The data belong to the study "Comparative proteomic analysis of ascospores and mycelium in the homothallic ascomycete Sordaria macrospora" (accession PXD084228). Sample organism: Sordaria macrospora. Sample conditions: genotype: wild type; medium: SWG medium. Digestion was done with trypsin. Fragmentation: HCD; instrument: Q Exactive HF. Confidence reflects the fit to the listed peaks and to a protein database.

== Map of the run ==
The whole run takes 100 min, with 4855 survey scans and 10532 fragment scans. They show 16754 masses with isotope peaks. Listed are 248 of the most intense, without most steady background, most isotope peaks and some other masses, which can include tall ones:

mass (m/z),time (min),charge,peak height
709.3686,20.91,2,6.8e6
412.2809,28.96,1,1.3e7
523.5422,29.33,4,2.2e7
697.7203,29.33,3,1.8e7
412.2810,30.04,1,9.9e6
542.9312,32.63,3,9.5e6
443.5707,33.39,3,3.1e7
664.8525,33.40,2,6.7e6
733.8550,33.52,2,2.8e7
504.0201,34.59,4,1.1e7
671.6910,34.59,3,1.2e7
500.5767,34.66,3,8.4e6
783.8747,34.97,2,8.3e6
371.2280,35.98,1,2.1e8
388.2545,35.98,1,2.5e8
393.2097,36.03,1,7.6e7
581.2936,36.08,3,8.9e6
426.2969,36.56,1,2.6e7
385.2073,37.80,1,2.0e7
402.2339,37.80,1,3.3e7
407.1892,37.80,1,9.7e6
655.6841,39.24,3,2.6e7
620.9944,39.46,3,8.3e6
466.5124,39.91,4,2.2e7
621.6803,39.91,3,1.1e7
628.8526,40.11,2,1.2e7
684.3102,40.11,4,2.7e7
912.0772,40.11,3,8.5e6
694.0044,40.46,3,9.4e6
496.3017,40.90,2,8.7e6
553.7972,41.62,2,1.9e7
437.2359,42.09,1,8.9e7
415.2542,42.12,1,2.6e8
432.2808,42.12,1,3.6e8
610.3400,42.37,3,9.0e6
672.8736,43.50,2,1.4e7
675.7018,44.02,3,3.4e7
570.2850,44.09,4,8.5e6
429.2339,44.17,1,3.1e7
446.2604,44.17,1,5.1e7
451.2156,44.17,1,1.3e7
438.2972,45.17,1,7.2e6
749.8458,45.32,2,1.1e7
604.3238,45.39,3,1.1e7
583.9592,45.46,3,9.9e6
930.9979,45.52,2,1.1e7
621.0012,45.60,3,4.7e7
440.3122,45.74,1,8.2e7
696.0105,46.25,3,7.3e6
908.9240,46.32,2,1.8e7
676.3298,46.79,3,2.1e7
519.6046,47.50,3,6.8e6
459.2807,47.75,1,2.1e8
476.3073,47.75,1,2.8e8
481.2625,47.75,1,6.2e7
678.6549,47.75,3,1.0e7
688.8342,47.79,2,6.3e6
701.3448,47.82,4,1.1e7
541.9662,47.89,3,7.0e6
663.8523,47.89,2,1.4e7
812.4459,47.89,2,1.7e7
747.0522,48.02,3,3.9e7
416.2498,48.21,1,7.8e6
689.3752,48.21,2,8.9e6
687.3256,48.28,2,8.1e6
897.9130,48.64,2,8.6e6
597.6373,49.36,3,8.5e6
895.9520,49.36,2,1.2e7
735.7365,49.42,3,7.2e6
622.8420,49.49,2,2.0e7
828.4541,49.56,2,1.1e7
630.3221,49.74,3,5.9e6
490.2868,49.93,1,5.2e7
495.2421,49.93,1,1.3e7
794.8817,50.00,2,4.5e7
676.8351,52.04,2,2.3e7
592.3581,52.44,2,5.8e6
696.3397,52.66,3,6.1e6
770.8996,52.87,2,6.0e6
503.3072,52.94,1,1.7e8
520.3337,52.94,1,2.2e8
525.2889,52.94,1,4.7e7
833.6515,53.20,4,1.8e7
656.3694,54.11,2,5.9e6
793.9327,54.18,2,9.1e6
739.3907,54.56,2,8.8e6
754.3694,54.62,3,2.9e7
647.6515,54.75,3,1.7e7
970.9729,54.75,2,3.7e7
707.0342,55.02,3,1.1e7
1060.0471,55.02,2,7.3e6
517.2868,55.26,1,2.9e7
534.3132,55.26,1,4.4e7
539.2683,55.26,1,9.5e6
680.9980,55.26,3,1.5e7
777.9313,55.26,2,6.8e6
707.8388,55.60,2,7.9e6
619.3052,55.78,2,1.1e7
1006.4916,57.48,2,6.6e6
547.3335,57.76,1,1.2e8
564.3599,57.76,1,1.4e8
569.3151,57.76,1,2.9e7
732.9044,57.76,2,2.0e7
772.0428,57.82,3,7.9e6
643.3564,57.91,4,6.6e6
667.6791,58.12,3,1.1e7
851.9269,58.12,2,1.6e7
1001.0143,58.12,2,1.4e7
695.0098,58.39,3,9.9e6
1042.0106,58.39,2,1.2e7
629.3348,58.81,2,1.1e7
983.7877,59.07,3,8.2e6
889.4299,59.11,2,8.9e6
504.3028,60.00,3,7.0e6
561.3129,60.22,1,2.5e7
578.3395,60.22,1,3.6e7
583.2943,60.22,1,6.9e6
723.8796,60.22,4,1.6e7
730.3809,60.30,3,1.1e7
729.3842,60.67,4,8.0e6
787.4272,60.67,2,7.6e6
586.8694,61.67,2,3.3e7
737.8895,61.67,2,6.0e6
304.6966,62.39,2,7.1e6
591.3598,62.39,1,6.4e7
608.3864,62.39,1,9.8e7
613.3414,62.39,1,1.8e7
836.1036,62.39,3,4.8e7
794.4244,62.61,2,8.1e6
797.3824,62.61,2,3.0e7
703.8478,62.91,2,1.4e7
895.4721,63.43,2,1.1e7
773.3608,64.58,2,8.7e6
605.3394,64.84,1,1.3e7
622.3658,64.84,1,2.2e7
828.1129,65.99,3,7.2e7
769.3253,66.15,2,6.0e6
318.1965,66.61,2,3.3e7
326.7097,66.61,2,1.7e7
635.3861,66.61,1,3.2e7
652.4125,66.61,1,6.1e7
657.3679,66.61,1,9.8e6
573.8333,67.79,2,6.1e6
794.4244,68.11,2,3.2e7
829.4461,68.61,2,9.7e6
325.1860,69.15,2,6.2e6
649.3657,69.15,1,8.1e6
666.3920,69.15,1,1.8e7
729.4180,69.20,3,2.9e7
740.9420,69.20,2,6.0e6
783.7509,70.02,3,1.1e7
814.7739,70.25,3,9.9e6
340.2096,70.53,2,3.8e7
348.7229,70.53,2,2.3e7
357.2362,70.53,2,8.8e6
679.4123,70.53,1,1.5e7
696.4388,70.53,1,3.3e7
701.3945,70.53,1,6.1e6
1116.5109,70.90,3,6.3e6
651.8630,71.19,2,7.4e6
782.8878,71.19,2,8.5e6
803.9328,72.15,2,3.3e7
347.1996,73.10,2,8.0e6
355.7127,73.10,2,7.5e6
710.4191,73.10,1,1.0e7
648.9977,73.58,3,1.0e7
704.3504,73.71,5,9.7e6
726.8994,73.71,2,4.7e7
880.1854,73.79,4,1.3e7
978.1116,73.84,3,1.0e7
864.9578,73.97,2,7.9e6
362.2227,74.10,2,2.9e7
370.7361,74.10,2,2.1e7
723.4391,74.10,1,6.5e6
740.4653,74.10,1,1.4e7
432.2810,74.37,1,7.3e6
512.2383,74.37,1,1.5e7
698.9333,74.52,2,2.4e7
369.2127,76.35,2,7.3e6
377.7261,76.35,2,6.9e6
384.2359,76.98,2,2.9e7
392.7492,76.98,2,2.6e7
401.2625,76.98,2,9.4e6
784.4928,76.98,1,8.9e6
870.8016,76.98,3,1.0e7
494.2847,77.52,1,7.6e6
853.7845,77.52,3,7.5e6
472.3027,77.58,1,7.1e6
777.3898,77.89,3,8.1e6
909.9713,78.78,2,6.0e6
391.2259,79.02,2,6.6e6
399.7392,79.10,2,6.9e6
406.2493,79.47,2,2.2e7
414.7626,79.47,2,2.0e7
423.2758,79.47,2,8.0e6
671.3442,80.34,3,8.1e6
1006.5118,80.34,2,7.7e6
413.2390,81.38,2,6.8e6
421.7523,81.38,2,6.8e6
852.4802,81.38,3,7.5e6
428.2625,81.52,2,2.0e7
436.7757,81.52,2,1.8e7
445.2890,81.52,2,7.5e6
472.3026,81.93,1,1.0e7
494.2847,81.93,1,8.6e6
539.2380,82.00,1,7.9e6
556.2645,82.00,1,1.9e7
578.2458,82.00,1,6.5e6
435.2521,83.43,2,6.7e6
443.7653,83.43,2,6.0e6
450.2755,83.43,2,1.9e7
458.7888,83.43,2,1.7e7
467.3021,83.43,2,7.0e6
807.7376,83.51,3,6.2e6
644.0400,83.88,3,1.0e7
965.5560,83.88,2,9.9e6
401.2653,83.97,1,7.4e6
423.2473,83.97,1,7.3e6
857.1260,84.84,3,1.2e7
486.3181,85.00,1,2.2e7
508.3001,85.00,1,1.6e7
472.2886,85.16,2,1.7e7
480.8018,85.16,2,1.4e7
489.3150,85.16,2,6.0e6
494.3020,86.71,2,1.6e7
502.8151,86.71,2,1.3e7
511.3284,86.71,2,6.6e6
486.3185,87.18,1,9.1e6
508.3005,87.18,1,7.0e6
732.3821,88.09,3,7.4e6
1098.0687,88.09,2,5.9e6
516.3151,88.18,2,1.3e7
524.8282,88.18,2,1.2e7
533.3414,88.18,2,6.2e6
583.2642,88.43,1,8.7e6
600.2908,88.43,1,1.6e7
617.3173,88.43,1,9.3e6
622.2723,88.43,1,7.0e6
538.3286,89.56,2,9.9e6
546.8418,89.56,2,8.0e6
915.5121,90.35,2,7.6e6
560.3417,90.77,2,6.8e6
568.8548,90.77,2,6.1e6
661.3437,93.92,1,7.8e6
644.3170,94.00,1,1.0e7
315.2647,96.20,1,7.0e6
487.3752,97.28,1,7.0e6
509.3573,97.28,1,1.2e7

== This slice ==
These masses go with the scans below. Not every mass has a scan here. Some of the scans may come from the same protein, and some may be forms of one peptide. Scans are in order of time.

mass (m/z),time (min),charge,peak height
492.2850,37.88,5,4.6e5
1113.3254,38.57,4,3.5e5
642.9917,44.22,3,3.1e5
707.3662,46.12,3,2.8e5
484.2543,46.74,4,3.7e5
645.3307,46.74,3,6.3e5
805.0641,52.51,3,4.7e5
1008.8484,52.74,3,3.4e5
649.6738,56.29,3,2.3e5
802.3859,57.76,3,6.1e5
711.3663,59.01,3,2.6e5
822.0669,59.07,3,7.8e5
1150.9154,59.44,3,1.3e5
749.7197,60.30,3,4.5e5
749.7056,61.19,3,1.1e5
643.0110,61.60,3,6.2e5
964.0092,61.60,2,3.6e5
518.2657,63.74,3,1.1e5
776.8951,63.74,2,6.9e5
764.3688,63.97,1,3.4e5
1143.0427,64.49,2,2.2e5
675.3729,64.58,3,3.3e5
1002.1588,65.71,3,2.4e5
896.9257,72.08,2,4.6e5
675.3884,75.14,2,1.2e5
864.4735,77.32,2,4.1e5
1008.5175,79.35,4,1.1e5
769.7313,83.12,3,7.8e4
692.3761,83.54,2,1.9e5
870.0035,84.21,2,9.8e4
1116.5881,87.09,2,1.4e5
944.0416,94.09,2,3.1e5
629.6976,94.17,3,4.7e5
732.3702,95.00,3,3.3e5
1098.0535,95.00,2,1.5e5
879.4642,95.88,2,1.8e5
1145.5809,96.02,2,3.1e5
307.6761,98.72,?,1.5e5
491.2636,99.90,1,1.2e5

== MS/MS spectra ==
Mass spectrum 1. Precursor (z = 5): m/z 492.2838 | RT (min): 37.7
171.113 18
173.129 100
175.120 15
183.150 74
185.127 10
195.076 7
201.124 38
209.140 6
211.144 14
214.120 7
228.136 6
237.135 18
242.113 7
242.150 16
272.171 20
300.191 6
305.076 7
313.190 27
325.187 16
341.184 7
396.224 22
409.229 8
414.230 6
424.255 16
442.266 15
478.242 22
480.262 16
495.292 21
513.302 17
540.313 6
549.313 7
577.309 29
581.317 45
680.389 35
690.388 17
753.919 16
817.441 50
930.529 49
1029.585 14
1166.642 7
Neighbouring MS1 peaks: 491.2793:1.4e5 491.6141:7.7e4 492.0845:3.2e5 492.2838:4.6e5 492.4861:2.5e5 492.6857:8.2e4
Top hit: TVVAAALNPIPSGVHVIHVTAHPR as its M+1 isotope
Conf.: fairly confident, 85%
Next best: TVVAAALN(+0.98)PIPSGVHVIHVTAHPR - doubtful, 15%
A deamidated peptide is hard to tell from a heavier isotope of the unmodified one.
Protein: Alpha-aminoadipate reductase (SMACR_01210, A0A8S8ZNX2)
Labelled peaks, assuming the first:
* 171.11 = internal VA
* 173.13 = a2
* 175.12 = y1
* 183.15 = internal PI-CO
* 185.13 = internal AL
* 201.12 = b2
* 209.14 = internal VH-CO
* 211.14 = internal PI
* 214.12 = internal AAA
* 228.14 = internal LN
* 237.14 = internal VH
* 242.11 = internal PSG
* 242.15 = internal VAA
* 272.17 = y2
* 300.19 = b3
* 313.19 = internal VAAA
* 325.19 = internal LNP
* 341.18 = internal PSGV
* 396.22 = internal ALNP
* 409.23 = y3
* 424.26 = b5-H2O
* 442.27 = b5
* 478.24 = internal PSGVH
* 480.26 = y4
* 495.29 = b6-H2O
* 513.30 = b6
* 577.31 = internal PSGVHV
* 581.32 = y5
* 680.39 = y6
* 753.92 = y14++
* 817.44 = y7
* 930.53 = y8
* 1029.59 = y9
* 1166.64 = y10

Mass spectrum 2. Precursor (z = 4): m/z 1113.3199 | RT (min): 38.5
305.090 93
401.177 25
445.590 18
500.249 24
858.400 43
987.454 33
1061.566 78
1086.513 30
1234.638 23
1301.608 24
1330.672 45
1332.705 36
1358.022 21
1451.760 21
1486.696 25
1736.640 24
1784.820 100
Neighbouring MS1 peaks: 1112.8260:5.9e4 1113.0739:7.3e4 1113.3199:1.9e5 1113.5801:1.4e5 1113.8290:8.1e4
Top hit: unidentified

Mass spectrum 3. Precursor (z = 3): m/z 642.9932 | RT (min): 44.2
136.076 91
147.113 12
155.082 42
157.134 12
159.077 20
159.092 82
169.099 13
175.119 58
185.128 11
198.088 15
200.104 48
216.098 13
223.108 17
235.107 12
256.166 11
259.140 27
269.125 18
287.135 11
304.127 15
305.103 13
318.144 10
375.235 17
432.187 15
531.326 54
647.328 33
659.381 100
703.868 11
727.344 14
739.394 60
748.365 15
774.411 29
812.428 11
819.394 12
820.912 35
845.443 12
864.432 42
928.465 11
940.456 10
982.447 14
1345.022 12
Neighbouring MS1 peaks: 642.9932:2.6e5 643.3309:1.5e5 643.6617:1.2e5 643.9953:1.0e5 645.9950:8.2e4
Top hit: none found

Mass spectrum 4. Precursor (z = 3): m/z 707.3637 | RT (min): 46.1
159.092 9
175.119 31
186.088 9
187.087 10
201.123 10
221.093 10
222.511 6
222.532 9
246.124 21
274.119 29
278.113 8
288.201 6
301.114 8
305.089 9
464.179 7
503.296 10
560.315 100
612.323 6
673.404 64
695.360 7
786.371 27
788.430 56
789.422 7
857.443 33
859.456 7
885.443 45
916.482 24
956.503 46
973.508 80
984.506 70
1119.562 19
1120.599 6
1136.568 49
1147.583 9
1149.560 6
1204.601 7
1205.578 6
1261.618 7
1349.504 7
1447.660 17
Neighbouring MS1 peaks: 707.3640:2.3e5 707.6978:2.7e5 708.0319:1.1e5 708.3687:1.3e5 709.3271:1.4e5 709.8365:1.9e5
Top hit: SWVRPC(+57.02)VVYGGADIGSQLR
Conf.: confident, 99%
Protein: ATP-dependent RNA helicase DED1 (SMACR_04056, A0A8S8ZYC0)
Labelled peaks:
* 159.09 = immonium W
* 175.12 = y1
* 186.09 = internal GGA
* 221.09 = internal YG
* 246.12 = a2
* 274.12 = b2
* 278.11 = internal YGG
* 288.20 = y2
* 301.11 = internal GGAD
* 503.30 = y4
* 560.32 = y5
* 673.40 = y6
* 786.37 = b6
* 788.43 = y7
* 857.44 = a7
* 859.46 = y8
* 885.44 = b7
* 916.48 = y9
* 973.51 = y10
* 984.51 = b8
* 1119.56 = y11-NH3
* 1136.57 = y11
* 1147.58 = b9
* 1204.60 = b10
* 1261.62 = b11
* 1447.66 = b13

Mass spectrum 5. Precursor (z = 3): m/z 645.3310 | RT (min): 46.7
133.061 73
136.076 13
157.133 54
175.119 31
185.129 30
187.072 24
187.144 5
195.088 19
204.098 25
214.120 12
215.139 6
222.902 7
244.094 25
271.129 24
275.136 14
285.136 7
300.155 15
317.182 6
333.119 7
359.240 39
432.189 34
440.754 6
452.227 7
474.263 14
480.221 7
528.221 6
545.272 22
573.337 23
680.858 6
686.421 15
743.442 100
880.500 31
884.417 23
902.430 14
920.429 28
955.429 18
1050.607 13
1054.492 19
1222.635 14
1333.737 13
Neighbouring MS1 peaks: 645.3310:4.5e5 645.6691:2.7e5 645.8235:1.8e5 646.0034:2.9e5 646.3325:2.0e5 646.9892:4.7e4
Top hit: ALDQFHGDAVHGLVDALR
Conf.: fairly confident, 90%
Protein: Mannose-1-phosphate guanyltransferase (SMACR_08304, A0A8S8ZQ17)
Labelled peaks:
* 157.13 = a2
* 175.12 = y1
* 185.13 = b2
* 187.07 = internal DA
* 195.09 = internal HG
* 244.09 = internal DQ
* 285.14 = internal FH
* 300.16 = b3
* 359.24 = y3
* 440.75 = y8++
* 474.26 = y4
* 528.22 = internal DQFH
* 573.34 = y5
* 686.42 = y6
* 743.44 = y7
* 880.50 = y8
* 955.43 = b9
* 1050.61 = y10
* 1054.49 = b10

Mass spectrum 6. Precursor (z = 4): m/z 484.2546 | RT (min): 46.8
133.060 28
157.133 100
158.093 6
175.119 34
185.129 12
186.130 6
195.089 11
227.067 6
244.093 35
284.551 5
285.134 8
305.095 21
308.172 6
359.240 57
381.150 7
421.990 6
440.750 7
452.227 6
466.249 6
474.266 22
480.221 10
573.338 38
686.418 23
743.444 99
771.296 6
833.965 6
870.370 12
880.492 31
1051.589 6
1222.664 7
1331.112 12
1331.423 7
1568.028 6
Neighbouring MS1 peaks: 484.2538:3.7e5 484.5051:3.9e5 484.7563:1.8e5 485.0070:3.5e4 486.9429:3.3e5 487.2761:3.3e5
The same neutral mass as scan 5, at another charge and at about the same time. The peaks in common include that scan's y1, y3, y4, y5, y6, y7, y8 and y8++.
Top hit: ALDQFHGDAVHGLVDALR
Conf.: confident, 99%
Protein: Mannose-1-phosphate guanyltransferase (SMACR_08304, A0A8S8ZQ17)
Labelled peaks:
* 157.13 = a2
* 158.09 = y1-NH3
* 175.12 = y1
* 185.13 = b2
* 195.09 = internal HG
* 244.09 = internal DQ
* 285.13 = internal FH
* 308.17 = internal AVH
* 359.24 = y3
* 381.15 = internal HGDA
* 440.75 = y8++
* 474.27 = y4
* 573.34 = y5
* 686.42 = y6
* 743.44 = y7
* 880.49 = y8
* 1222.66 = y12

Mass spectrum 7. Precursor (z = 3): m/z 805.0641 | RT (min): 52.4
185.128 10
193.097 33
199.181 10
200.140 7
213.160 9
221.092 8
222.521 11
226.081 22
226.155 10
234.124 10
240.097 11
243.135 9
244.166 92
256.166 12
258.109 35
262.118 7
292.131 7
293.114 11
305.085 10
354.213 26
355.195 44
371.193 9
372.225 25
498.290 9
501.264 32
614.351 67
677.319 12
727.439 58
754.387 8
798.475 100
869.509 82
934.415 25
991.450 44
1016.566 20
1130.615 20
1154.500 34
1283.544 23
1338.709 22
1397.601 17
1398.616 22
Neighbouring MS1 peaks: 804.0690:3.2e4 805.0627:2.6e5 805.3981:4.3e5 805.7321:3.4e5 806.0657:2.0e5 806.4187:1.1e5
Top hit: KAGYQEQEGYENFAALLEQPK
Conf.: confident, 99%
Protein: Protein transport protein SEC23 (SMACR_04008, A0A8S8ZPE0)
Labelled peaks:
* 185.13 = internal AL
* 193.10 = internal GY-CO
* 200.14 = b2
* 221.09 = internal GY
* 226.16 = y2-H2O
* 234.12 = internal NF-CO
* 240.10 = internal QE-H2O
* 243.14 = internal LE
* 244.17 = y2
* 256.17 = internal AAL
* 258.11 = internal QE
* 262.12 = internal NF
* 292.13 = internal YQ
* 293.11 = internal YE
* 354.21 = y3-H2O
* 355.20 = y3-NH3
* 371.19 = internal LEQ
* 372.23 = y3
* 501.26 = y4
* 614.35 = y5
* 677.32 = b6
* 727.44 = y6
* 798.48 = y7
* 869.51 = y8
* 934.42 = b8
* 991.45 = b9
* 1016.57 = y9
* 1130.62 = y10
* 1154.50 = b10
* 1283.54 = b11
* 1397.60 = b12
* 1398.62 = b12 M+1

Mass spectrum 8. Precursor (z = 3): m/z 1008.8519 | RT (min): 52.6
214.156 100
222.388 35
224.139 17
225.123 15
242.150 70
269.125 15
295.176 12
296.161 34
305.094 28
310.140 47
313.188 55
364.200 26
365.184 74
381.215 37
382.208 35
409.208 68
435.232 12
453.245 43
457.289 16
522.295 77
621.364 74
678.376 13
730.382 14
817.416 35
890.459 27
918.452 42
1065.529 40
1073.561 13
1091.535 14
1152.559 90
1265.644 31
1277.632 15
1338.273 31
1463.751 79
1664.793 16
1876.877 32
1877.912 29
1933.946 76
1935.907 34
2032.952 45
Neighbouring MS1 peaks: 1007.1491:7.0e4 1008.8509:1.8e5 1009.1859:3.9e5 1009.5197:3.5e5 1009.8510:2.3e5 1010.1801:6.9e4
Top hit: QLASAPPDVIVGPDSNPTLSFTSGSEGRPK
Conf.: confident, 99%
Protein: Alpha-aminoadipate reductase (SMACR_01210, A0A8S8ZNX2)
Labelled peaks:
* 214.16 = a2
* 224.14 = b2-H2O
* 225.12 = b2-NH3
* 242.15 = b2
* 295.18 = b3-H2O
* 296.16 = b3-NH3
* 310.14 = internal PPD
* 313.19 = b3
* 382.21 = b4-H2O
* 409.21 = y8++
* 453.25 = b5-H2O
* 457.29 = y4
* 730.38 = y7
* 817.42 = y8
* 918.45 = y9
* 1065.53 = y10
* 1073.56 = y21++
* 1152.56 = y11
* 1265.64 = y12
* 1277.63 = y25++
* 1463.75 = y14
* 1664.79 = y16
* 1876.88 = y18
* 1933.95 = y19

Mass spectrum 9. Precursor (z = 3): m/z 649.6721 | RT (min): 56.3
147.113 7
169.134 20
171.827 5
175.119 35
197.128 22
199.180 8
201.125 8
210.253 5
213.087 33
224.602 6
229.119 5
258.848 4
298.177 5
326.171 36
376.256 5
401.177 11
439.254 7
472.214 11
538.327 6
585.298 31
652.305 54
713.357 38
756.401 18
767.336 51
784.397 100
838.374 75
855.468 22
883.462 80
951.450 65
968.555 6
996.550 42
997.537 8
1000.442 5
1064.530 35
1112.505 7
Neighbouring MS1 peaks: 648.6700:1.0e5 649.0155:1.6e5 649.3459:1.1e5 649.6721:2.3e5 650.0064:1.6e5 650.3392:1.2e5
Top hit: REDALQAVILADSFQDR
Conf.: confident, 99%
Protein: Mannose-1-phosphate guanyltransferase (SMACR_08304, A0A8S8ZQ17)
Labelled peaks:
* 175.12 = y1
* 401.18 = b3
* 472.21 = b4
* 585.30 = b5
* 652.31 = y5
* 713.36 = b6
* 756.40 = b14-H2O++
* 767.34 = y6
* 784.40 = b7
* 838.37 = y7
* 855.47 = a8
* 883.46 = b8
* 951.45 = y8
* 968.56 = a9
* 996.55 = b9
* 1064.53 = y9

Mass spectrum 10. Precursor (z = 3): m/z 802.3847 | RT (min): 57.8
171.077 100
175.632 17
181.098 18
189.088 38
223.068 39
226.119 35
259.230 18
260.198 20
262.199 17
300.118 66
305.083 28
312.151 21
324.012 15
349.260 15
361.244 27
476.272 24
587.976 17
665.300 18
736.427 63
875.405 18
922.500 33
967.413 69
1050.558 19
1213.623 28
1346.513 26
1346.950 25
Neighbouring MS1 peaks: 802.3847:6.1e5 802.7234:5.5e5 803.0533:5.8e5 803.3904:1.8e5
Top hit: STEYTDRNPQYQWFIDTLK
Conf.: confident, 99%
Protein: glutamate--tRNA ligase (SMACR_05130, A0A8S8ZMM9)
Labelled peaks:
* 171.08 = b2-H2O
* 189.09 = b2
* 226.12 = internal PQ
* 260.20 = y2
* 300.12 = b3-H2O
* 361.24 = y3
* 476.27 = y4
* 736.43 = y6
* 922.50 = y7
* 967.41 = b8
* 1050.56 = y8
* 1213.62 = y9

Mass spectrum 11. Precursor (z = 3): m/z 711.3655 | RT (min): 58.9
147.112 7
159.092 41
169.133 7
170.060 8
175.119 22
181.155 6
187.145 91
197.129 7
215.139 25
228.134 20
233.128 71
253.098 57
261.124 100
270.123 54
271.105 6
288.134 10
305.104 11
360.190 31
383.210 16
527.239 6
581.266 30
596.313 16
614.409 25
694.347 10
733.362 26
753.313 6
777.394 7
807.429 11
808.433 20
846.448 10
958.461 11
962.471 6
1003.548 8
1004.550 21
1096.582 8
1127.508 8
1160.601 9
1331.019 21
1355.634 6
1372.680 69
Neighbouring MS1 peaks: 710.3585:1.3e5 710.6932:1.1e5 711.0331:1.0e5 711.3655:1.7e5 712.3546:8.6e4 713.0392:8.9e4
Top hit: WTLPYVPDSNLLHGQTYK
Conf.: fairly confident, 90%
Protein: Mannose-1-phosphate guanyltransferase (SMACR_08304, A0A8S8ZQ17)
Labelled peaks:
* 147.11 = y1
* 159.09 = immonium W
* 270.12 = b2-H2O
* 288.13 = b2
* 360.19 = internal PYV
* 383.21 = b3-H2O
* 596.31 = y5
* 733.36 = y6
* 846.45 = y7
* 1160.60 = y10
* 1355.63 = y12-NH3
* 1372.68 = y12

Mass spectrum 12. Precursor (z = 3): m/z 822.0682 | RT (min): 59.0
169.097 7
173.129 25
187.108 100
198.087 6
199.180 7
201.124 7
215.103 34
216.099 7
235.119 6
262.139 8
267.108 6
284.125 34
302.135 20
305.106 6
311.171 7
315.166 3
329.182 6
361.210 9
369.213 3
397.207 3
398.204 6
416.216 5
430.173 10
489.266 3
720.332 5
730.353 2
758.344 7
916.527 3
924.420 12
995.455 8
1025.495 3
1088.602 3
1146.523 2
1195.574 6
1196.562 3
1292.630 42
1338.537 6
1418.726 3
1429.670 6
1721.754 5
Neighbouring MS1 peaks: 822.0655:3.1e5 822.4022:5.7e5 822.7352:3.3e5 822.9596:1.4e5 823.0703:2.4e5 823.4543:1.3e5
Top hit: DVSINTIYEHPSLAGFC(+57.02)AQVDK
Conf.: confident, 99%
Protein: Alpha-aminoadipate reductase (SMACR_01210, A0A8S8ZNX2)
Labelled peaks:
* 173.13 = internal SI-CO
* 187.11 = a2
* 198.09 = internal NT-H2O
* 201.12 = internal SI
* 215.10 = b2
* 216.10 = internal NT
* 235.12 = internal HP
* 262.14 = y2
* 267.11 = internal EH
* 284.13 = b3-H2O
* 302.14 = b3
* 311.17 = internal INT-H2O
* 315.17 = internal SIN
* 329.18 = internal INT
* 361.21 = y3
* 369.21 = internal PSLA
* 397.21 = b4-H2O
* 416.22 = internal SINT
* 430.17 = internal YEH
* 489.27 = y4
* 720.33 = y6
* 924.42 = y8
* 995.46 = y9
* 1025.50 = y18++
* 1195.57 = y11
* 1292.63 = y12
* 1429.67 = y13

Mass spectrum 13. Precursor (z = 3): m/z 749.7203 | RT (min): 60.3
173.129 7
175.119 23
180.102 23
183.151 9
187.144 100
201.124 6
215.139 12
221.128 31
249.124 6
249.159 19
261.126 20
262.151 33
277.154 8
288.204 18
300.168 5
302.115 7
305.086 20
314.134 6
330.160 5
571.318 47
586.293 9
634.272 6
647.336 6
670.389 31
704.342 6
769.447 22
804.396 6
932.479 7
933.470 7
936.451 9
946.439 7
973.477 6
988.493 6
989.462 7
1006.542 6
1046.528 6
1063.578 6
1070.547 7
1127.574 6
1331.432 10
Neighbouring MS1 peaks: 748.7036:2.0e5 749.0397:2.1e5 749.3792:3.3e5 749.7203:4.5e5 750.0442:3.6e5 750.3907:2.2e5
Top hit: IM(+15.99)LFSGGPATEGPGM(+15.99)VVGPELR
Conf.: fairly confident, 90%
Protein: Protein transport protein SEC23 (SMACR_04008, A0A8S8ZPE0)
Labelled peaks:
* 175.12 = y1
* 261.13 = b2
* 277.15 = y5-H2O++
* 288.20 = y2
* 302.12 = internal PGM(+15.99)
* 571.32 = y5
* 670.39 = y6
* 704.34 = b7-H2O
* 769.45 = y7
* 973.48 = b10-H2O
* 1070.55 = y10
* 1127.57 = y11

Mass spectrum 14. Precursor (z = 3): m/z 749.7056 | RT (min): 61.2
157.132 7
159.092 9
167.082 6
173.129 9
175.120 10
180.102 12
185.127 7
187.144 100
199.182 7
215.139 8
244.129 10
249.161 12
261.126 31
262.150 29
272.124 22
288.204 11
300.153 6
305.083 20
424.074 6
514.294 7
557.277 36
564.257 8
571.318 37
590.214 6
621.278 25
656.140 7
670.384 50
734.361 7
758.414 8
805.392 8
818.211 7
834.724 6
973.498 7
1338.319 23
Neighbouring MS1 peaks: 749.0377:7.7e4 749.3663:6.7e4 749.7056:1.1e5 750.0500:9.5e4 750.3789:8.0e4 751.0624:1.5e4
The same precursor as scan 13. Shared peaks include scan 13's b2, y1, y2, y5 and y6.
Top hit: IM(+15.99)LFSGGPATEGPGM(+15.99)VVGPELR
Conf.: fairly confident, 90%
Protein: Protein transport protein SEC23 (SMACR_04008, A0A8S8ZPE0)
Labelled peaks:
* 175.12 = y1
* 261.13 = b2
* 288.20 = y2
* 514.29 = y4
* 557.28 = internal PGM(+15.99)VVG
* 571.32 = y5
* 670.38 = y6
* 973.50 = y9

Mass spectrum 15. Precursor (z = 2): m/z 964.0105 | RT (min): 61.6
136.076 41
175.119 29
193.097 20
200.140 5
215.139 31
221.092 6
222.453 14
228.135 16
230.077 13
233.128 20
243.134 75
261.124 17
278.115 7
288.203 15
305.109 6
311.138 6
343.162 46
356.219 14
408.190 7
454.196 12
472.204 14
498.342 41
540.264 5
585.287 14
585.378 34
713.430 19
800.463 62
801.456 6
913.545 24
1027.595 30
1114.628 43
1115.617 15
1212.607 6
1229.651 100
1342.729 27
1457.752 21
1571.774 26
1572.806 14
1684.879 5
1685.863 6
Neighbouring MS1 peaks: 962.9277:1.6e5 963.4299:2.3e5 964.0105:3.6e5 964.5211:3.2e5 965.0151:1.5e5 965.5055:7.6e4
Top hit: IELNDIDSNLSQSPLIR
Conf.: confident, 99%
Protein: Alpha-aminoadipate reductase (SMACR_01210, A0A8S8ZNX2)
Labelled peaks:
* 175.12 = y1
* 200.14 = internal LN-CO
* 215.14 = a2
* 228.14 = internal LN
* 230.08 = internal ND
* 243.13 = b2
* 288.20 = y2
* 343.16 = internal LND
* 356.22 = b3
* 472.20 = internal ELND
* 498.34 = y4
* 585.29 = b5
* 585.38 = y5
* 713.43 = y6
* 800.46 = y7
* 913.55 = y8
* 1027.60 = y9
* 1114.63 = y10
* 1212.61 = y11-NH3
* 1229.65 = y11
* 1342.73 = y12
* 1457.75 = y13
* 1684.88 = y15

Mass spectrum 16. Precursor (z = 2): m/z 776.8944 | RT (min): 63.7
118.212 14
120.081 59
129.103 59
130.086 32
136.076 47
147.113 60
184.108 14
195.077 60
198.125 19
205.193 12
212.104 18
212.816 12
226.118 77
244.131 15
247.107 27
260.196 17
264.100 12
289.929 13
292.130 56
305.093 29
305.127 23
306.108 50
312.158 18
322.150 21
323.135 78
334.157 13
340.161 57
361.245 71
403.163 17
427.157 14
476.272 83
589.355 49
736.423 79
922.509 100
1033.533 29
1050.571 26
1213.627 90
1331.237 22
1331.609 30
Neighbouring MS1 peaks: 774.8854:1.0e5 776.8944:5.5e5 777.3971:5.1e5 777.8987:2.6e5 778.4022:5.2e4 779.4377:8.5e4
Compared with scan 10, the neutral mass is about 852.36 Da lighter. Recurring here: scan 10's y2, y3, y4, y6, y7, y8 and y9.
Top hit: NPQYQWFIDTLK
Conf.: confident, 99%
Protein: glutamate--tRNA ligase (SMACR_05130, A0A8S8ZMM9)
Labelled peaks:
* 120.08 = immonium F
* 129.10 = y1-H2O
* 130.09 = y1-NH3
* 136.08 = immonium Y
* 147.11 = y1
* 184.11 = a2
* 195.08 = b2-NH3
* 198.13 = internal PQ-CO
* 212.10 = b2
* 226.12 = internal PQ
* 260.20 = y2
* 292.13 = internal QY
* 322.15 = b3-H2O
* 323.14 = b3-NH3
* 334.16 = internal WF
* 340.16 = b3
* 361.25 = y3
* 476.27 = y4
* 589.36 = y5
* 736.42 = y6
* 922.51 = y7
* 1033.53 = y8-NH3
* 1050.57 = y8
* 1213.63 = y9

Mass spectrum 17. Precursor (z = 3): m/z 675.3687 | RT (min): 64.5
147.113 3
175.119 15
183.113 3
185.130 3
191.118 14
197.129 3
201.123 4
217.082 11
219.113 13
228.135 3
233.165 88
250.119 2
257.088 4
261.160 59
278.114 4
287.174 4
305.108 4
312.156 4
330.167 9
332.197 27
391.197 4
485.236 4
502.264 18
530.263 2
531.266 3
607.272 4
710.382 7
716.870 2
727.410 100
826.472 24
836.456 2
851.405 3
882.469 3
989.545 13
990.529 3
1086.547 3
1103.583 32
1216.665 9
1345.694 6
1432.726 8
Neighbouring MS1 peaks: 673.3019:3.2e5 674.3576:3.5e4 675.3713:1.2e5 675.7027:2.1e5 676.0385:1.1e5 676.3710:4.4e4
Top hit: FLAFLSEINYVPKPTER
Conf.: confident, 99%
Protein: Alpha-aminoadipate reductase (SMACR_01210, A0A8S8ZNX2)
Labelled peaks:
* 175.12 = y1
* 183.11 = internal LS-H2O
* 185.13 = internal LA
* 191.12 = internal AF-CO
* 197.13 = internal VP
* 201.12 = internal LS
* 217.08 = internal SE
* 219.11 = internal AF
* 228.14 = internal IN
* 233.17 = a2
* 250.12 = internal NY-CO
* 261.16 = b2
* 278.11 = internal NY
* 312.16 = internal LSE-H2O
* 330.17 = internal LSE
* 332.20 = b3
* 391.20 = internal INY
* 485.24 = y4-NH3
* 502.26 = y4
* 710.38 = y6-NH3
* 716.87 = y12++
* 727.41 = y6
* 826.47 = y7
* 882.47 = y15++
* 989.55 = y8
* 1086.55 = y9-NH3
* 1103.58 = y9
* 1216.67 = y10
* 1345.69 = y11
* 1432.73 = y12

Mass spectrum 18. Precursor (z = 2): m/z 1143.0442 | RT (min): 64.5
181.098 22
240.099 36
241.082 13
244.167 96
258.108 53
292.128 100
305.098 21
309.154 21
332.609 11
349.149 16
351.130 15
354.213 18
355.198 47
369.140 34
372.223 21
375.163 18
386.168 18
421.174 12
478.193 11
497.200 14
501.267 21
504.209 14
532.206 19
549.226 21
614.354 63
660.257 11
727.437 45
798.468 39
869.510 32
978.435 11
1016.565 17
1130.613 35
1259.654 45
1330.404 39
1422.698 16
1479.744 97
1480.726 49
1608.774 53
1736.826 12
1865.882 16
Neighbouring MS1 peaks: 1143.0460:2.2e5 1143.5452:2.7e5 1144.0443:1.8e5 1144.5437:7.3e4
Compared with scan 7, this peptide measures about 128.10 Da lighter. Recurring here: scan 7's y3, y4, y5, y6, y7, y8, y9 and y10. Shifted by that mass: scan 7's b6 to 549.23 (b5 here).
Top hit: AGYQEQEGYENFAALLEQPK
Conf.: confident, 99%
Protein: Protein transport protein SEC23 (SMACR_04008, A0A8S8ZPE0)
Labelled peaks:
* 240.10 = internal QE-H2O
* 244.17 = y2
* 258.11 = internal QE
* 292.13 = b3
* 349.15 = internal GYQ
* 354.21 = y3-H2O
* 355.20 = y3-NH3
* 372.22 = y3
* 386.17 = internal QEQ
* 478.19 = internal GYQE
* 501.27 = y4
* 532.21 = b5-NH3
* 549.23 = b5
* 614.35 = y5
* 660.26 = b6-NH3
* 727.44 = y6
* 798.47 = y7
* 869.51 = y8
* 1016.57 = y9
* 1130.61 = y10
* 1259.65 = y11
* 1479.74 = y13
* 1608.77 = y14
* 1736.83 = y15
* 1865.88 = y16

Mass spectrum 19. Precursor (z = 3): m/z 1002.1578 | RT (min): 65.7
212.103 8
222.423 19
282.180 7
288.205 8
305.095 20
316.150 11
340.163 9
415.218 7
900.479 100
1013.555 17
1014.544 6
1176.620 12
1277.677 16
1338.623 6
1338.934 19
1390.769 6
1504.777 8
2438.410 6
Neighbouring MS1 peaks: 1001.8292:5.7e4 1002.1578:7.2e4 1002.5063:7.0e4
Top hit: VSLDPN(+0.98)QTFDSTGHNLTYLPGLSEEIR
Conf.: tentative, 45%
Next best: VSLDPNQTFDSTGHN(+0.98)LTYLPGLSEEIR - doubtful, 15%; VSLDPNQTFDSTGHNLTYLPGLSEEIR as its M+1 isotope - doubtful, 15%; VSLDPNQ(+0.98)TFDSTGHNLTYLPGLSEEIR - doubtful, 10%
A deamidated peptide is hard to tell from a heavier isotope of the unmodified one.
Protein: U-box domain-containing protein (SMACR_04077, A0A8S8ZK50)
Labelled peaks, assuming the first:
* 282.18 = b3-H2O
* 288.21 = y2
* 316.15 = internal SLD
* 415.22 = b4
* 900.48 = y8
* 1013.56 = y9
* 1176.62 = y10
* 1277.68 = y11
* 1390.77 = y12
* 1504.78 = y13

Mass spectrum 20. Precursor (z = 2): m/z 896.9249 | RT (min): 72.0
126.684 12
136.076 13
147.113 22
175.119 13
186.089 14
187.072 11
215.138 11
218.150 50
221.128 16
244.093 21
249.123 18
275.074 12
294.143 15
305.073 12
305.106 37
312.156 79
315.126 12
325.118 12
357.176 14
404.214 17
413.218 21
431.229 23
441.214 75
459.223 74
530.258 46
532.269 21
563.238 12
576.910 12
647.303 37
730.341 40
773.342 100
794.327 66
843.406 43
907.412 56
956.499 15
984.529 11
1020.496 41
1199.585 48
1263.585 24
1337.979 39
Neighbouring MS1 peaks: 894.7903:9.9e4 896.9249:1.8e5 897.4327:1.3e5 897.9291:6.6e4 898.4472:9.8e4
Top hit: (-17.03)-QVTFANELIM(+15.99)DQADAK
Conf.: confident, 99%
Protein: glutamate--tRNA ligase (SMACR_05130, A0A8S8ZMM9)
Labelled peaks:
* 147.11 = y1
* 187.07 = internal AD
* 218.15 = y2
* 221.13 = internal TF-CO
* 244.09 = internal NE
* 249.12 = internal TF
* 294.14 = b3-H2O
* 312.16 = b3
* 315.13 = internal ANE
* 357.18 = internal NEL
* 404.21 = y4
* 431.23 = a4
* 441.21 = b4-H2O
* 459.22 = b4
* 530.26 = b5
* 532.27 = y5
* 647.30 = y6
* 773.34 = b7
* 794.33 = y7
* 907.41 = y8
* 956.50 = y9-CH4SO
* 1020.50 = y9
* 1199.59 = y11-CH4SO
* 1263.59 = y11

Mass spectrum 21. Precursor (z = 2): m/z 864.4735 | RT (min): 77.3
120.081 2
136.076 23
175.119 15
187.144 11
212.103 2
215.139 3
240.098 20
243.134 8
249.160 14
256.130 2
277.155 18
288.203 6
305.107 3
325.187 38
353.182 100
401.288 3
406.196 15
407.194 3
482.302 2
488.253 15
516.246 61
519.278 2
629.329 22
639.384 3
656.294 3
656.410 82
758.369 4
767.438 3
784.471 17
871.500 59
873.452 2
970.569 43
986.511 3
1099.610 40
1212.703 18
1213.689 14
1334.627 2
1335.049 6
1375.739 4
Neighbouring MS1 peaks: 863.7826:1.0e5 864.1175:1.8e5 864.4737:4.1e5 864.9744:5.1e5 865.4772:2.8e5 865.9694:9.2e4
Top hit: (-17.03)-QQIYLEVSQPSALLR
Conf.: confident, 99%
Protein: Alpha-aminoadipate reductase (SMACR_01210, A0A8S8ZNX2)
Labelled peaks:
* 136.08 = immonium Y
* 175.12 = y1
* 212.10 = a2
* 215.14 = internal LE-CO
* 240.10 = b2
* 243.13 = internal LE
* 249.16 = internal IY-CO
* 256.13 = internal PSA
* 277.16 = internal IY
* 288.20 = y2
* 325.19 = a3
* 353.18 = b3
* 401.29 = y3
* 406.20 = internal YLE
* 488.25 = a4
* 516.25 = b4
* 519.28 = internal IYLE
* 629.33 = b5
* 639.38 = y6-NH3
* 656.41 = y6
* 758.37 = b6
* 767.44 = y7-NH3
* 784.47 = y7
* 871.50 = y8
* 970.57 = y9
* 1099.61 = y10
* 1212.70 = y11

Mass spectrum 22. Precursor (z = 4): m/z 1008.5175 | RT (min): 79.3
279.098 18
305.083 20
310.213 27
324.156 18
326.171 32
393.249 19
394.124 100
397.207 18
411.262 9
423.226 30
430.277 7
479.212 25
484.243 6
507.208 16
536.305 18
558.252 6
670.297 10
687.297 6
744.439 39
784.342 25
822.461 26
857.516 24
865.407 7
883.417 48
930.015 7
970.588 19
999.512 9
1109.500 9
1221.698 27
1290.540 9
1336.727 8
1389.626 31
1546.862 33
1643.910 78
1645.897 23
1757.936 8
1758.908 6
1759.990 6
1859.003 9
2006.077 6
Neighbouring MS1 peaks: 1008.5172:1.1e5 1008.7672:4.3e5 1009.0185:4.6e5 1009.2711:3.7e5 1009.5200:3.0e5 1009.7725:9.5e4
Top hit: YDDIPVEASGENVPEPVLTFTNPPLDNHLISNIALAR
Conf.: fairly confident, 90%
Protein: ATP-dependent RNA helicase DED1 (SMACR_04056, A0A8S8ZYC0)
Labelled peaks:
* 279.10 = b2
* 310.21 = internal IPV
* 324.16 = internal PEP
* 326.17 = internal DIP
* 394.12 = b3
* 397.21 = internal PVEA
* 430.28 = y4
* 479.21 = a4
* 507.21 = b4
* 536.31 = internal PEPVL
* 744.44 = y7
* 822.46 = y15++
* 857.52 = y8
* 930.02 = y17++
* 970.59 = y9
* 1221.70 = y11
* 1290.54 = b12
* 1336.73 = y12
* 1389.63 = b13
* 1546.86 = y14
* 1643.91 = y15
* 1757.94 = y16
* 1859.00 = y17
* 2006.08 = y18

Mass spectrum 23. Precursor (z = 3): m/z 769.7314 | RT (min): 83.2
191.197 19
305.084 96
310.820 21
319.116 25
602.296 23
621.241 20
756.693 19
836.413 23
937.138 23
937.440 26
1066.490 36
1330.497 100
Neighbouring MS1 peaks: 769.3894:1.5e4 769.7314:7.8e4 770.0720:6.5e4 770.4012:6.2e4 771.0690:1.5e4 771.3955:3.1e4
Top hit: C(+57.02)TGVALSVAVGLLETSFQNAGGR
Conf.: tentative, 60%
Protein: Protein transport protein SEC23 (SMACR_04008, A0A8S8ZPE0), if the peptide is right
Labelled peaks:
* 602.30 = b6
* 836.41 = y8
* 937.44 = y9
* 1066.49 = y10

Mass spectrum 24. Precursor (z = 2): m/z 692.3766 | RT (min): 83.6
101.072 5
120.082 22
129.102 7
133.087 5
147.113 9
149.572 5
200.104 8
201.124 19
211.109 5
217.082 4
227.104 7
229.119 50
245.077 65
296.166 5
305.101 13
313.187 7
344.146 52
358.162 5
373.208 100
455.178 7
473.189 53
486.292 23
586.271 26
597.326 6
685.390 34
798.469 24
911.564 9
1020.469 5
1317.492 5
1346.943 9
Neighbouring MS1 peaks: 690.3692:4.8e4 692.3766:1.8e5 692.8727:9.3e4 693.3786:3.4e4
Top hit: (+27.99)-SLDELLAQLPEK
Conf.: fairly confident, 90%
Protein: Alpha-aminoadipate reductase (SMACR_01210, A0A8S8ZNX2)
Labelled peaks:
* 101.07 = immonium Q
* 129.10 = y1-H2O
* 147.11 = y1
* 200.10 = internal AQ
* 201.12 = a2
* 211.11 = b2-H2O
* 217.08 = internal DE-CO
* 227.10 = internal PE
* 229.12 = b2
* 245.08 = internal DE
* 313.19 = internal LAQ
* 344.15 = b3
* 358.16 = internal LDE
* 373.21 = y3
* 455.18 = b4-H2O
* 473.19 = b4
* 486.29 = y4
* 586.27 = b5
* 597.33 = y5-NH3
* 685.39 = y6
* 798.47 = y7
* 911.56 = y8

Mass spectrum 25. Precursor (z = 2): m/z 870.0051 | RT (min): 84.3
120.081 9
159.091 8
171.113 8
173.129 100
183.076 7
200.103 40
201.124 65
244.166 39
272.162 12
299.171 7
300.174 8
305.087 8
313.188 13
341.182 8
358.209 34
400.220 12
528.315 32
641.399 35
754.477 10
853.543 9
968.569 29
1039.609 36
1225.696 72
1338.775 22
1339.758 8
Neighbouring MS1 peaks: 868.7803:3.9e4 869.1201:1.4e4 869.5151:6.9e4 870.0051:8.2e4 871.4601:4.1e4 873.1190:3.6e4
Top hit: TVAQLWADVILGLNPK as its M+1 isotope
Conf.: confident, 99%
Protein: Alpha-aminoadipate reductase (SMACR_01210, A0A8S8ZNX2)
Labelled peaks:
* 159.09 = immonium W
* 171.11 = internal VA
* 173.13 = a2
* 200.10 = internal AQ
* 201.12 = b2
* 244.17 = y2
* 272.16 = b3
* 299.17 = internal VAQ
* 313.19 = internal AQL
* 341.18 = y3-NH3
* 358.21 = y3
* 400.22 = b4
* 528.32 = y5
* 641.40 = y6
* 754.48 = y7
* 853.54 = y8
* 968.57 = y9
* 1039.61 = y10
* 1225.70 = y11
* 1338.78 = y12

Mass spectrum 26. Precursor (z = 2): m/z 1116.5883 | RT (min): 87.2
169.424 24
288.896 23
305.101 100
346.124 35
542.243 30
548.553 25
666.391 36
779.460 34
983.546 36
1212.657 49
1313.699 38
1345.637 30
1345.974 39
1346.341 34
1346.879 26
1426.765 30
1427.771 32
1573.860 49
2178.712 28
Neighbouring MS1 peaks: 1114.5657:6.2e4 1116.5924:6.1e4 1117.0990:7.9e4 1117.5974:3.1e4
Top hit: SEELTVFLTGATGFLGSYLVK
Conf.: fairly confident, 90%
Protein: Alpha-aminoadipate reductase (SMACR_01210, A0A8S8ZNX2)
Labelled peaks:
* 346.12 = b3
* 542.24 = b5-H2O
* 666.39 = y6
* 779.46 = y7
* 983.55 = y9
* 1212.66 = y12
* 1313.70 = y13
* 1573.86 = y15

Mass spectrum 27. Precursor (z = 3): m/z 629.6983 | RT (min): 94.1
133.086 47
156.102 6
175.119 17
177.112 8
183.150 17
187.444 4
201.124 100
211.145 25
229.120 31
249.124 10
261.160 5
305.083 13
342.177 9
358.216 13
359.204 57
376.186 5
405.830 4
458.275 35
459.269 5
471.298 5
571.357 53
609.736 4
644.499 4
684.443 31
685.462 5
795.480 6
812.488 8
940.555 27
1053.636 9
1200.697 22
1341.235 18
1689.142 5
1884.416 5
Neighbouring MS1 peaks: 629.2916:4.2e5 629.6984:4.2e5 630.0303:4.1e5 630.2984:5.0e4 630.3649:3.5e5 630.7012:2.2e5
Top hit: DIFTPLFLGAQLLVPSR
Conf.: confident, 99%
Protein: Alpha-aminoadipate reductase (SMACR_01210, A0A8S8ZNX2)
Labelled peaks:
* 175.12 = y1
* 183.15 = internal PL-CO
* 201.12 = a2
* 211.15 = internal PL
* 229.12 = b2
* 249.12 = internal FT
* 261.16 = internal IF
* 342.18 = y3-NH3
* 358.22 = internal PLF
* 359.20 = y3
* 376.19 = b3
* 458.28 = y4
* 471.30 = internal PLFL
* 571.36 = y5
* 684.44 = y6
* 795.48 = y7-NH3
* 812.49 = y7
* 940.56 = y9
* 1053.64 = y10
* 1200.70 = y11

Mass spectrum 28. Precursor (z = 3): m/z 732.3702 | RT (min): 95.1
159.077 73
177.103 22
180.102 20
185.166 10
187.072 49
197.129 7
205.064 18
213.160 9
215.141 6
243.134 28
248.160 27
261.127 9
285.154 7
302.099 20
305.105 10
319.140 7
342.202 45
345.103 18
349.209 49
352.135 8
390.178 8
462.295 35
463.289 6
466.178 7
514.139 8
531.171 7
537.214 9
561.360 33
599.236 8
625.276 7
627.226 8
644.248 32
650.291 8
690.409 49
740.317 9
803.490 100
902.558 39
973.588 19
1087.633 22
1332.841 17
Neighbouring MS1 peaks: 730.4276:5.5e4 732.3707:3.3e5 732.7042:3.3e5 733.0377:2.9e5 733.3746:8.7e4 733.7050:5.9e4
Top hit: DADDNLLM(+15.99)GFNAVLEVLTTK
Conf.: confident, 99%
Protein: Protein transport protein SEC23 (SMACR_04008, A0A8S8ZPE0)
Labelled peaks:
* 159.08 = a2
* 185.17 = internal VL-CO
* 187.07 = b2
* 197.13 = internal LT-H2O
* 205.06 = internal M(+15.99)G
* 213.16 = internal VL
* 215.14 = internal LT
* 243.13 = internal LE
* 248.16 = y2
* 261.13 = internal LM(+15.99)
* 285.15 = internal NAV
* 302.10 = b3
* 319.14 = internal GFN
* 342.20 = internal VLE
* 345.10 = internal DDN
* 349.21 = y3
* 352.14 = internal M(+15.99)GF
* 390.18 = internal GFNA
* 462.30 = y4
* 466.18 = internal M(+15.99)GFN
* 514.14 = b5-NH3
* 531.17 = b5
* 561.36 = y5
* 627.23 = b6-NH3
* 644.25 = b6
* 690.41 = y6
* 740.32 = b7-NH3
* 803.49 = y7
* 902.56 = y8
* 973.59 = y9
* 1087.63 = y10

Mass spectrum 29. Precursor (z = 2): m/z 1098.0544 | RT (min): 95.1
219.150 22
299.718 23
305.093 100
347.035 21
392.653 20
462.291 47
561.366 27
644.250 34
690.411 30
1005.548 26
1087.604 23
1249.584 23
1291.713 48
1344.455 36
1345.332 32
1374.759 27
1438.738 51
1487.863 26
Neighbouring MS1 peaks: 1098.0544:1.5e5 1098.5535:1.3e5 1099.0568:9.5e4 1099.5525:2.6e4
Same neutral mass as scan 28, at another charge and at about the same time. Recurring here: that scan's b6, y4, y5 and y6.
Top hit: DADDNLLM(+15.99)GFNAVLEVLTTK
Conf.: fairly confident, 90%
Protein: Protein transport protein SEC23 (SMACR_04008, A0A8S8ZPE0)
Labelled peaks:
* 462.29 = y4
* 561.37 = y5
* 644.25 = b6
* 690.41 = y6
* 1291.71 = y12
* 1374.76 = y13-CH4SO
* 1438.74 = y13

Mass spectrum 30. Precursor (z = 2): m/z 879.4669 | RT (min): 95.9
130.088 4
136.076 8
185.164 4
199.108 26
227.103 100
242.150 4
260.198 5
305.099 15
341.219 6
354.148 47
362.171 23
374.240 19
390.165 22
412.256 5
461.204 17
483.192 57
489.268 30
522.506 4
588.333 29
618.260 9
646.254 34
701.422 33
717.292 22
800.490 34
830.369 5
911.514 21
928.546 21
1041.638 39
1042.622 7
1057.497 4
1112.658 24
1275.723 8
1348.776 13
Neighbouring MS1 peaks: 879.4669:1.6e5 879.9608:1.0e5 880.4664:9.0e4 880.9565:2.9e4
Top hit: C(+39.99)LPEYALQVIVDNLK
Conf.: leaning, 70%
Protein: U-box domain-containing protein (SMACR_04077, A0A8S8ZK50), if the peptide is right
Labelled peaks:
* 130.09 = y1-NH3
* 136.08 = immonium Y
* 199.11 = internal PE-CO
* 227.10 = internal PE
* 242.15 = internal LQ
* 260.20 = y2
* 341.22 = internal LQV
* 354.15 = b3
* 374.24 = y3
* 390.17 = internal PEY
* 412.26 = internal ALQV
* 461.20 = internal PEYA
* 483.19 = b4
* 489.27 = y4
* 588.33 = y5
* 618.26 = a5
* 646.25 = b5
* 701.42 = y6
* 717.29 = b6
* 800.49 = y7
* 830.37 = b7
* 911.51 = y8-NH3
* 928.55 = y8
* 1041.64 = y9
* 1057.50 = b9
* 1112.66 = y10
* 1275.72 = y11

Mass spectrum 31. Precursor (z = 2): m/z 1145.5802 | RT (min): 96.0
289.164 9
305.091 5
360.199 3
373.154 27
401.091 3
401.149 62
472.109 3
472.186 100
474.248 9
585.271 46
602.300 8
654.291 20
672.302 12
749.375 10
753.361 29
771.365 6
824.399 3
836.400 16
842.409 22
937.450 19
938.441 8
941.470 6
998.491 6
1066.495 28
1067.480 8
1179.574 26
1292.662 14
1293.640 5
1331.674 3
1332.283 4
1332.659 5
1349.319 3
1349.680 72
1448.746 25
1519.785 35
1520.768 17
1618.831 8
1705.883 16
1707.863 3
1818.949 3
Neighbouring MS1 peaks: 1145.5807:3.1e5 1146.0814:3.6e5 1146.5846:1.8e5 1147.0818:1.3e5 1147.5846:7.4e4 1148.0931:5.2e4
Top hit: C(+39.99)TGVALSVAVGLLETSFQNAGGR
Conf.: leaning, 70%
Protein: Protein transport protein SEC23 (SMACR_04008, A0A8S8ZPE0), if the peptide is right
Labelled peaks:
* 289.16 = y3
* 360.20 = y4
* 373.15 = a4
* 401.15 = b4
* 472.19 = b5
* 585.27 = b6
* 602.30 = y6
* 654.29 = b7-H2O
* 672.30 = b7
* 749.38 = y7
* 753.36 = b8-H2O
* 771.37 = b8
* 824.40 = b9-H2O
* 836.40 = y8
* 842.41 = b9
* 937.45 = y9
* 941.47 = b10
* 998.49 = b11
* 1066.50 = y10
* 1179.57 = y11
* 1292.66 = y12
* 1331.67 = y13-H2O
* 1332.66 = y13-NH3
* 1349.68 = y13
* 1448.75 = y14
* 1519.79 = y15
* 1705.88 = y17

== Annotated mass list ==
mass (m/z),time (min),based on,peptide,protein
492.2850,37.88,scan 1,TVVAAALNPIPSGVHVIHVTAHPR as its M+1 isotope,Alpha-aminoadipate reductase (A0A8S8ZNX2)
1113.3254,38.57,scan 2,unknown,-
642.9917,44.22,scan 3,unknown,-
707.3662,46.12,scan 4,SWVRPC(+57.02)VVYGGADIGSQLR,ATP-dependent RNA helicase DED1 (A0A8S8ZYC0)
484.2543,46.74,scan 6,ALDQFHGDAVHGLVDALR,Mannose-1-phosphate guanyltransferase (A0A8S8ZQ17)
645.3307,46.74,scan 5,ALDQFHGDAVHGLVDALR,Mannose-1-phosphate guanyltransferase (A0A8S8ZQ17)
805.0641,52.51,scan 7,KAGYQEQEGYENFAALLEQPK,Protein transport protein SEC23 (A0A8S8ZPE0)
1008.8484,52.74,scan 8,QLASAPPDVIVGPDSNPTLSFTSGSEGRPK,Alpha-aminoadipate reductase (A0A8S8ZNX2)
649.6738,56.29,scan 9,REDALQAVILADSFQDR,Mannose-1-phosphate guanyltransferase (A0A8S8ZQ17)
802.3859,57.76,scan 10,STEYTDRNPQYQWFIDTLK,glutamate--tRNA ligase (A0A8S8ZMM9)
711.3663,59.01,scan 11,WTLPYVPDSNLLHGQTYK,Mannose-1-phosphate guanyltransferase (A0A8S8ZQ17)
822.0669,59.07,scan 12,DVSINTIYEHPSLAGFC(+57.02)AQVDK,Alpha-aminoadipate reductase (A0A8S8ZNX2)
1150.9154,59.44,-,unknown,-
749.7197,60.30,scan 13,IM(+15.99)LFSGGPATEGPGM(+15.99)VVGPELR,Protein transport protein SEC23 (A0A8S8ZPE0)
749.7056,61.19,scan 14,IM(+15.99)LFSGGPATEGPGM(+15.99)VVGPELR,Protein transport protein SEC23 (A0A8S8ZPE0)
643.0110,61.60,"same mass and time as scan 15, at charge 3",IELNDIDSNLSQSPLIR,Alpha-aminoadipate reductase (A0A8S8ZNX2)
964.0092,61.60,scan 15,IELNDIDSNLSQSPLIR,Alpha-aminoadipate reductase (A0A8S8ZNX2)
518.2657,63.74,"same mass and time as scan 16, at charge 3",NPQYQWFIDTLK,glutamate--tRNA ligase (A0A8S8ZMM9)
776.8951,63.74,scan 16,NPQYQWFIDTLK,glutamate--tRNA ligase (A0A8S8ZMM9)
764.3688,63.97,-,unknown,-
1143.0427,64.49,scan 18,AGYQEQEGYENFAALLEQPK,Protein transport protein SEC23 (A0A8S8ZPE0)
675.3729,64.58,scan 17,FLAFLSEINYVPKPTER,Alpha-aminoadipate reductase (A0A8S8ZNX2)
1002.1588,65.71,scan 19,VSLDPN(+0.98)QTFDSTGHNLTYLPGLSEEIR (uncertain),U-box domain-containing protein (A0A8S8ZK50)
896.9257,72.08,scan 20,(-17.03)-QVTFANELIM(+15.99)DQADAK,glutamate--tRNA ligase (A0A8S8ZMM9)
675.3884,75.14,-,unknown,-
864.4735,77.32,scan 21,(-17.03)-QQIYLEVSQPSALLR,Alpha-aminoadipate reductase (A0A8S8ZNX2)
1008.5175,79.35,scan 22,YDDIPVEASGENVPEPVLTFTNPPLDNHLISNIALAR,ATP-dependent RNA helicase DED1 (A0A8S8ZYC0)
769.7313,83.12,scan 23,C(+57.02)TGVALSVAVGLLETSFQNAGGR (uncertain),"Protein transport protein SEC23 (A0A8S8ZPE0), if the peptide is right"
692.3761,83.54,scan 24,(+27.99)-SLDELLAQLPEK,Alpha-aminoadipate reductase (A0A8S8ZNX2)
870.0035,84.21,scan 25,TVAQLWADVILGLNPK as its M+1 isotope,Alpha-aminoadipate reductase (A0A8S8ZNX2)
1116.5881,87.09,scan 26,SEELTVFLTGATGFLGSYLVK,Alpha-aminoadipate reductase (A0A8S8ZNX2)
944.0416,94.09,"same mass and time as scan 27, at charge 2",DIFTPLFLGAQLLVPSR,Alpha-aminoadipate reductase (A0A8S8ZNX2)
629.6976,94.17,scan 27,DIFTPLFLGAQLLVPSR,Alpha-aminoadipate reductase (A0A8S8ZNX2)
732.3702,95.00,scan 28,DADDNLLM(+15.99)GFNAVLEVLTTK,Protein transport protein SEC23 (A0A8S8ZPE0)
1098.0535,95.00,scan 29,DADDNLLM(+15.99)GFNAVLEVLTTK,Protein transport protein SEC23 (A0A8S8ZPE0)
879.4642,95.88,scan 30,C(+39.99)LPEYALQVIVDNLK (uncertain),"U-box domain-containing protein (A0A8S8ZK50), if the peptide is right"
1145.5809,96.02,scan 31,C(+39.99)TGVALSVAVGLLETSFQNAGGR (uncertain),"Protein transport protein SEC23 (A0A8S8ZPE0), if the peptide is right"
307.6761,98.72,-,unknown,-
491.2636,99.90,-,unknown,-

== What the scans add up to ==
- Scans 1, 8, 12, 15, 17, 21, 24, 25, 26 and 27: 10 peptides of Alpha-aminoadipate reductase (SMACR_01210, A0A8S8ZNX2). These scans cover residues 114-128, 184-213, 255-271, 495-511, 639-654, 686-707, 728-739, 750-770, 1006-1029 and 1103-1119 of its 1147 residues.
- Scans 4 and 22: 2 peptides of ATP-dependent RNA helicase DED1 (SMACR_04056, A0A8S8ZYC0). These scans cover residues 184-220 and 313-331 of its 698 residues.
- Scans 5, 6, 9 and 11: 3 peptides of Mannose-1-phosphate guanyltransferase (SMACR_08304, A0A8S8ZQ17). These scans cover residues 27-43, 312-329 and 551-568 of its 744 residues.
- Scans 7, 13, 14, 18, 28 and 29: 4 peptides of Protein transport protein SEC23 (SMACR_04008, A0A8S8ZPE0). These scans cover residues 290-311, 397-416 and 675-695 of its 775 residues. Scans 23 and 31 may belong here too.
- Scans 10, 16 and 20: 3 peptides of glutamate--tRNA ligase (SMACR_05130, A0A8S8ZMM9). These scans cover residues 322-340 and 458-473 of its 621 residues.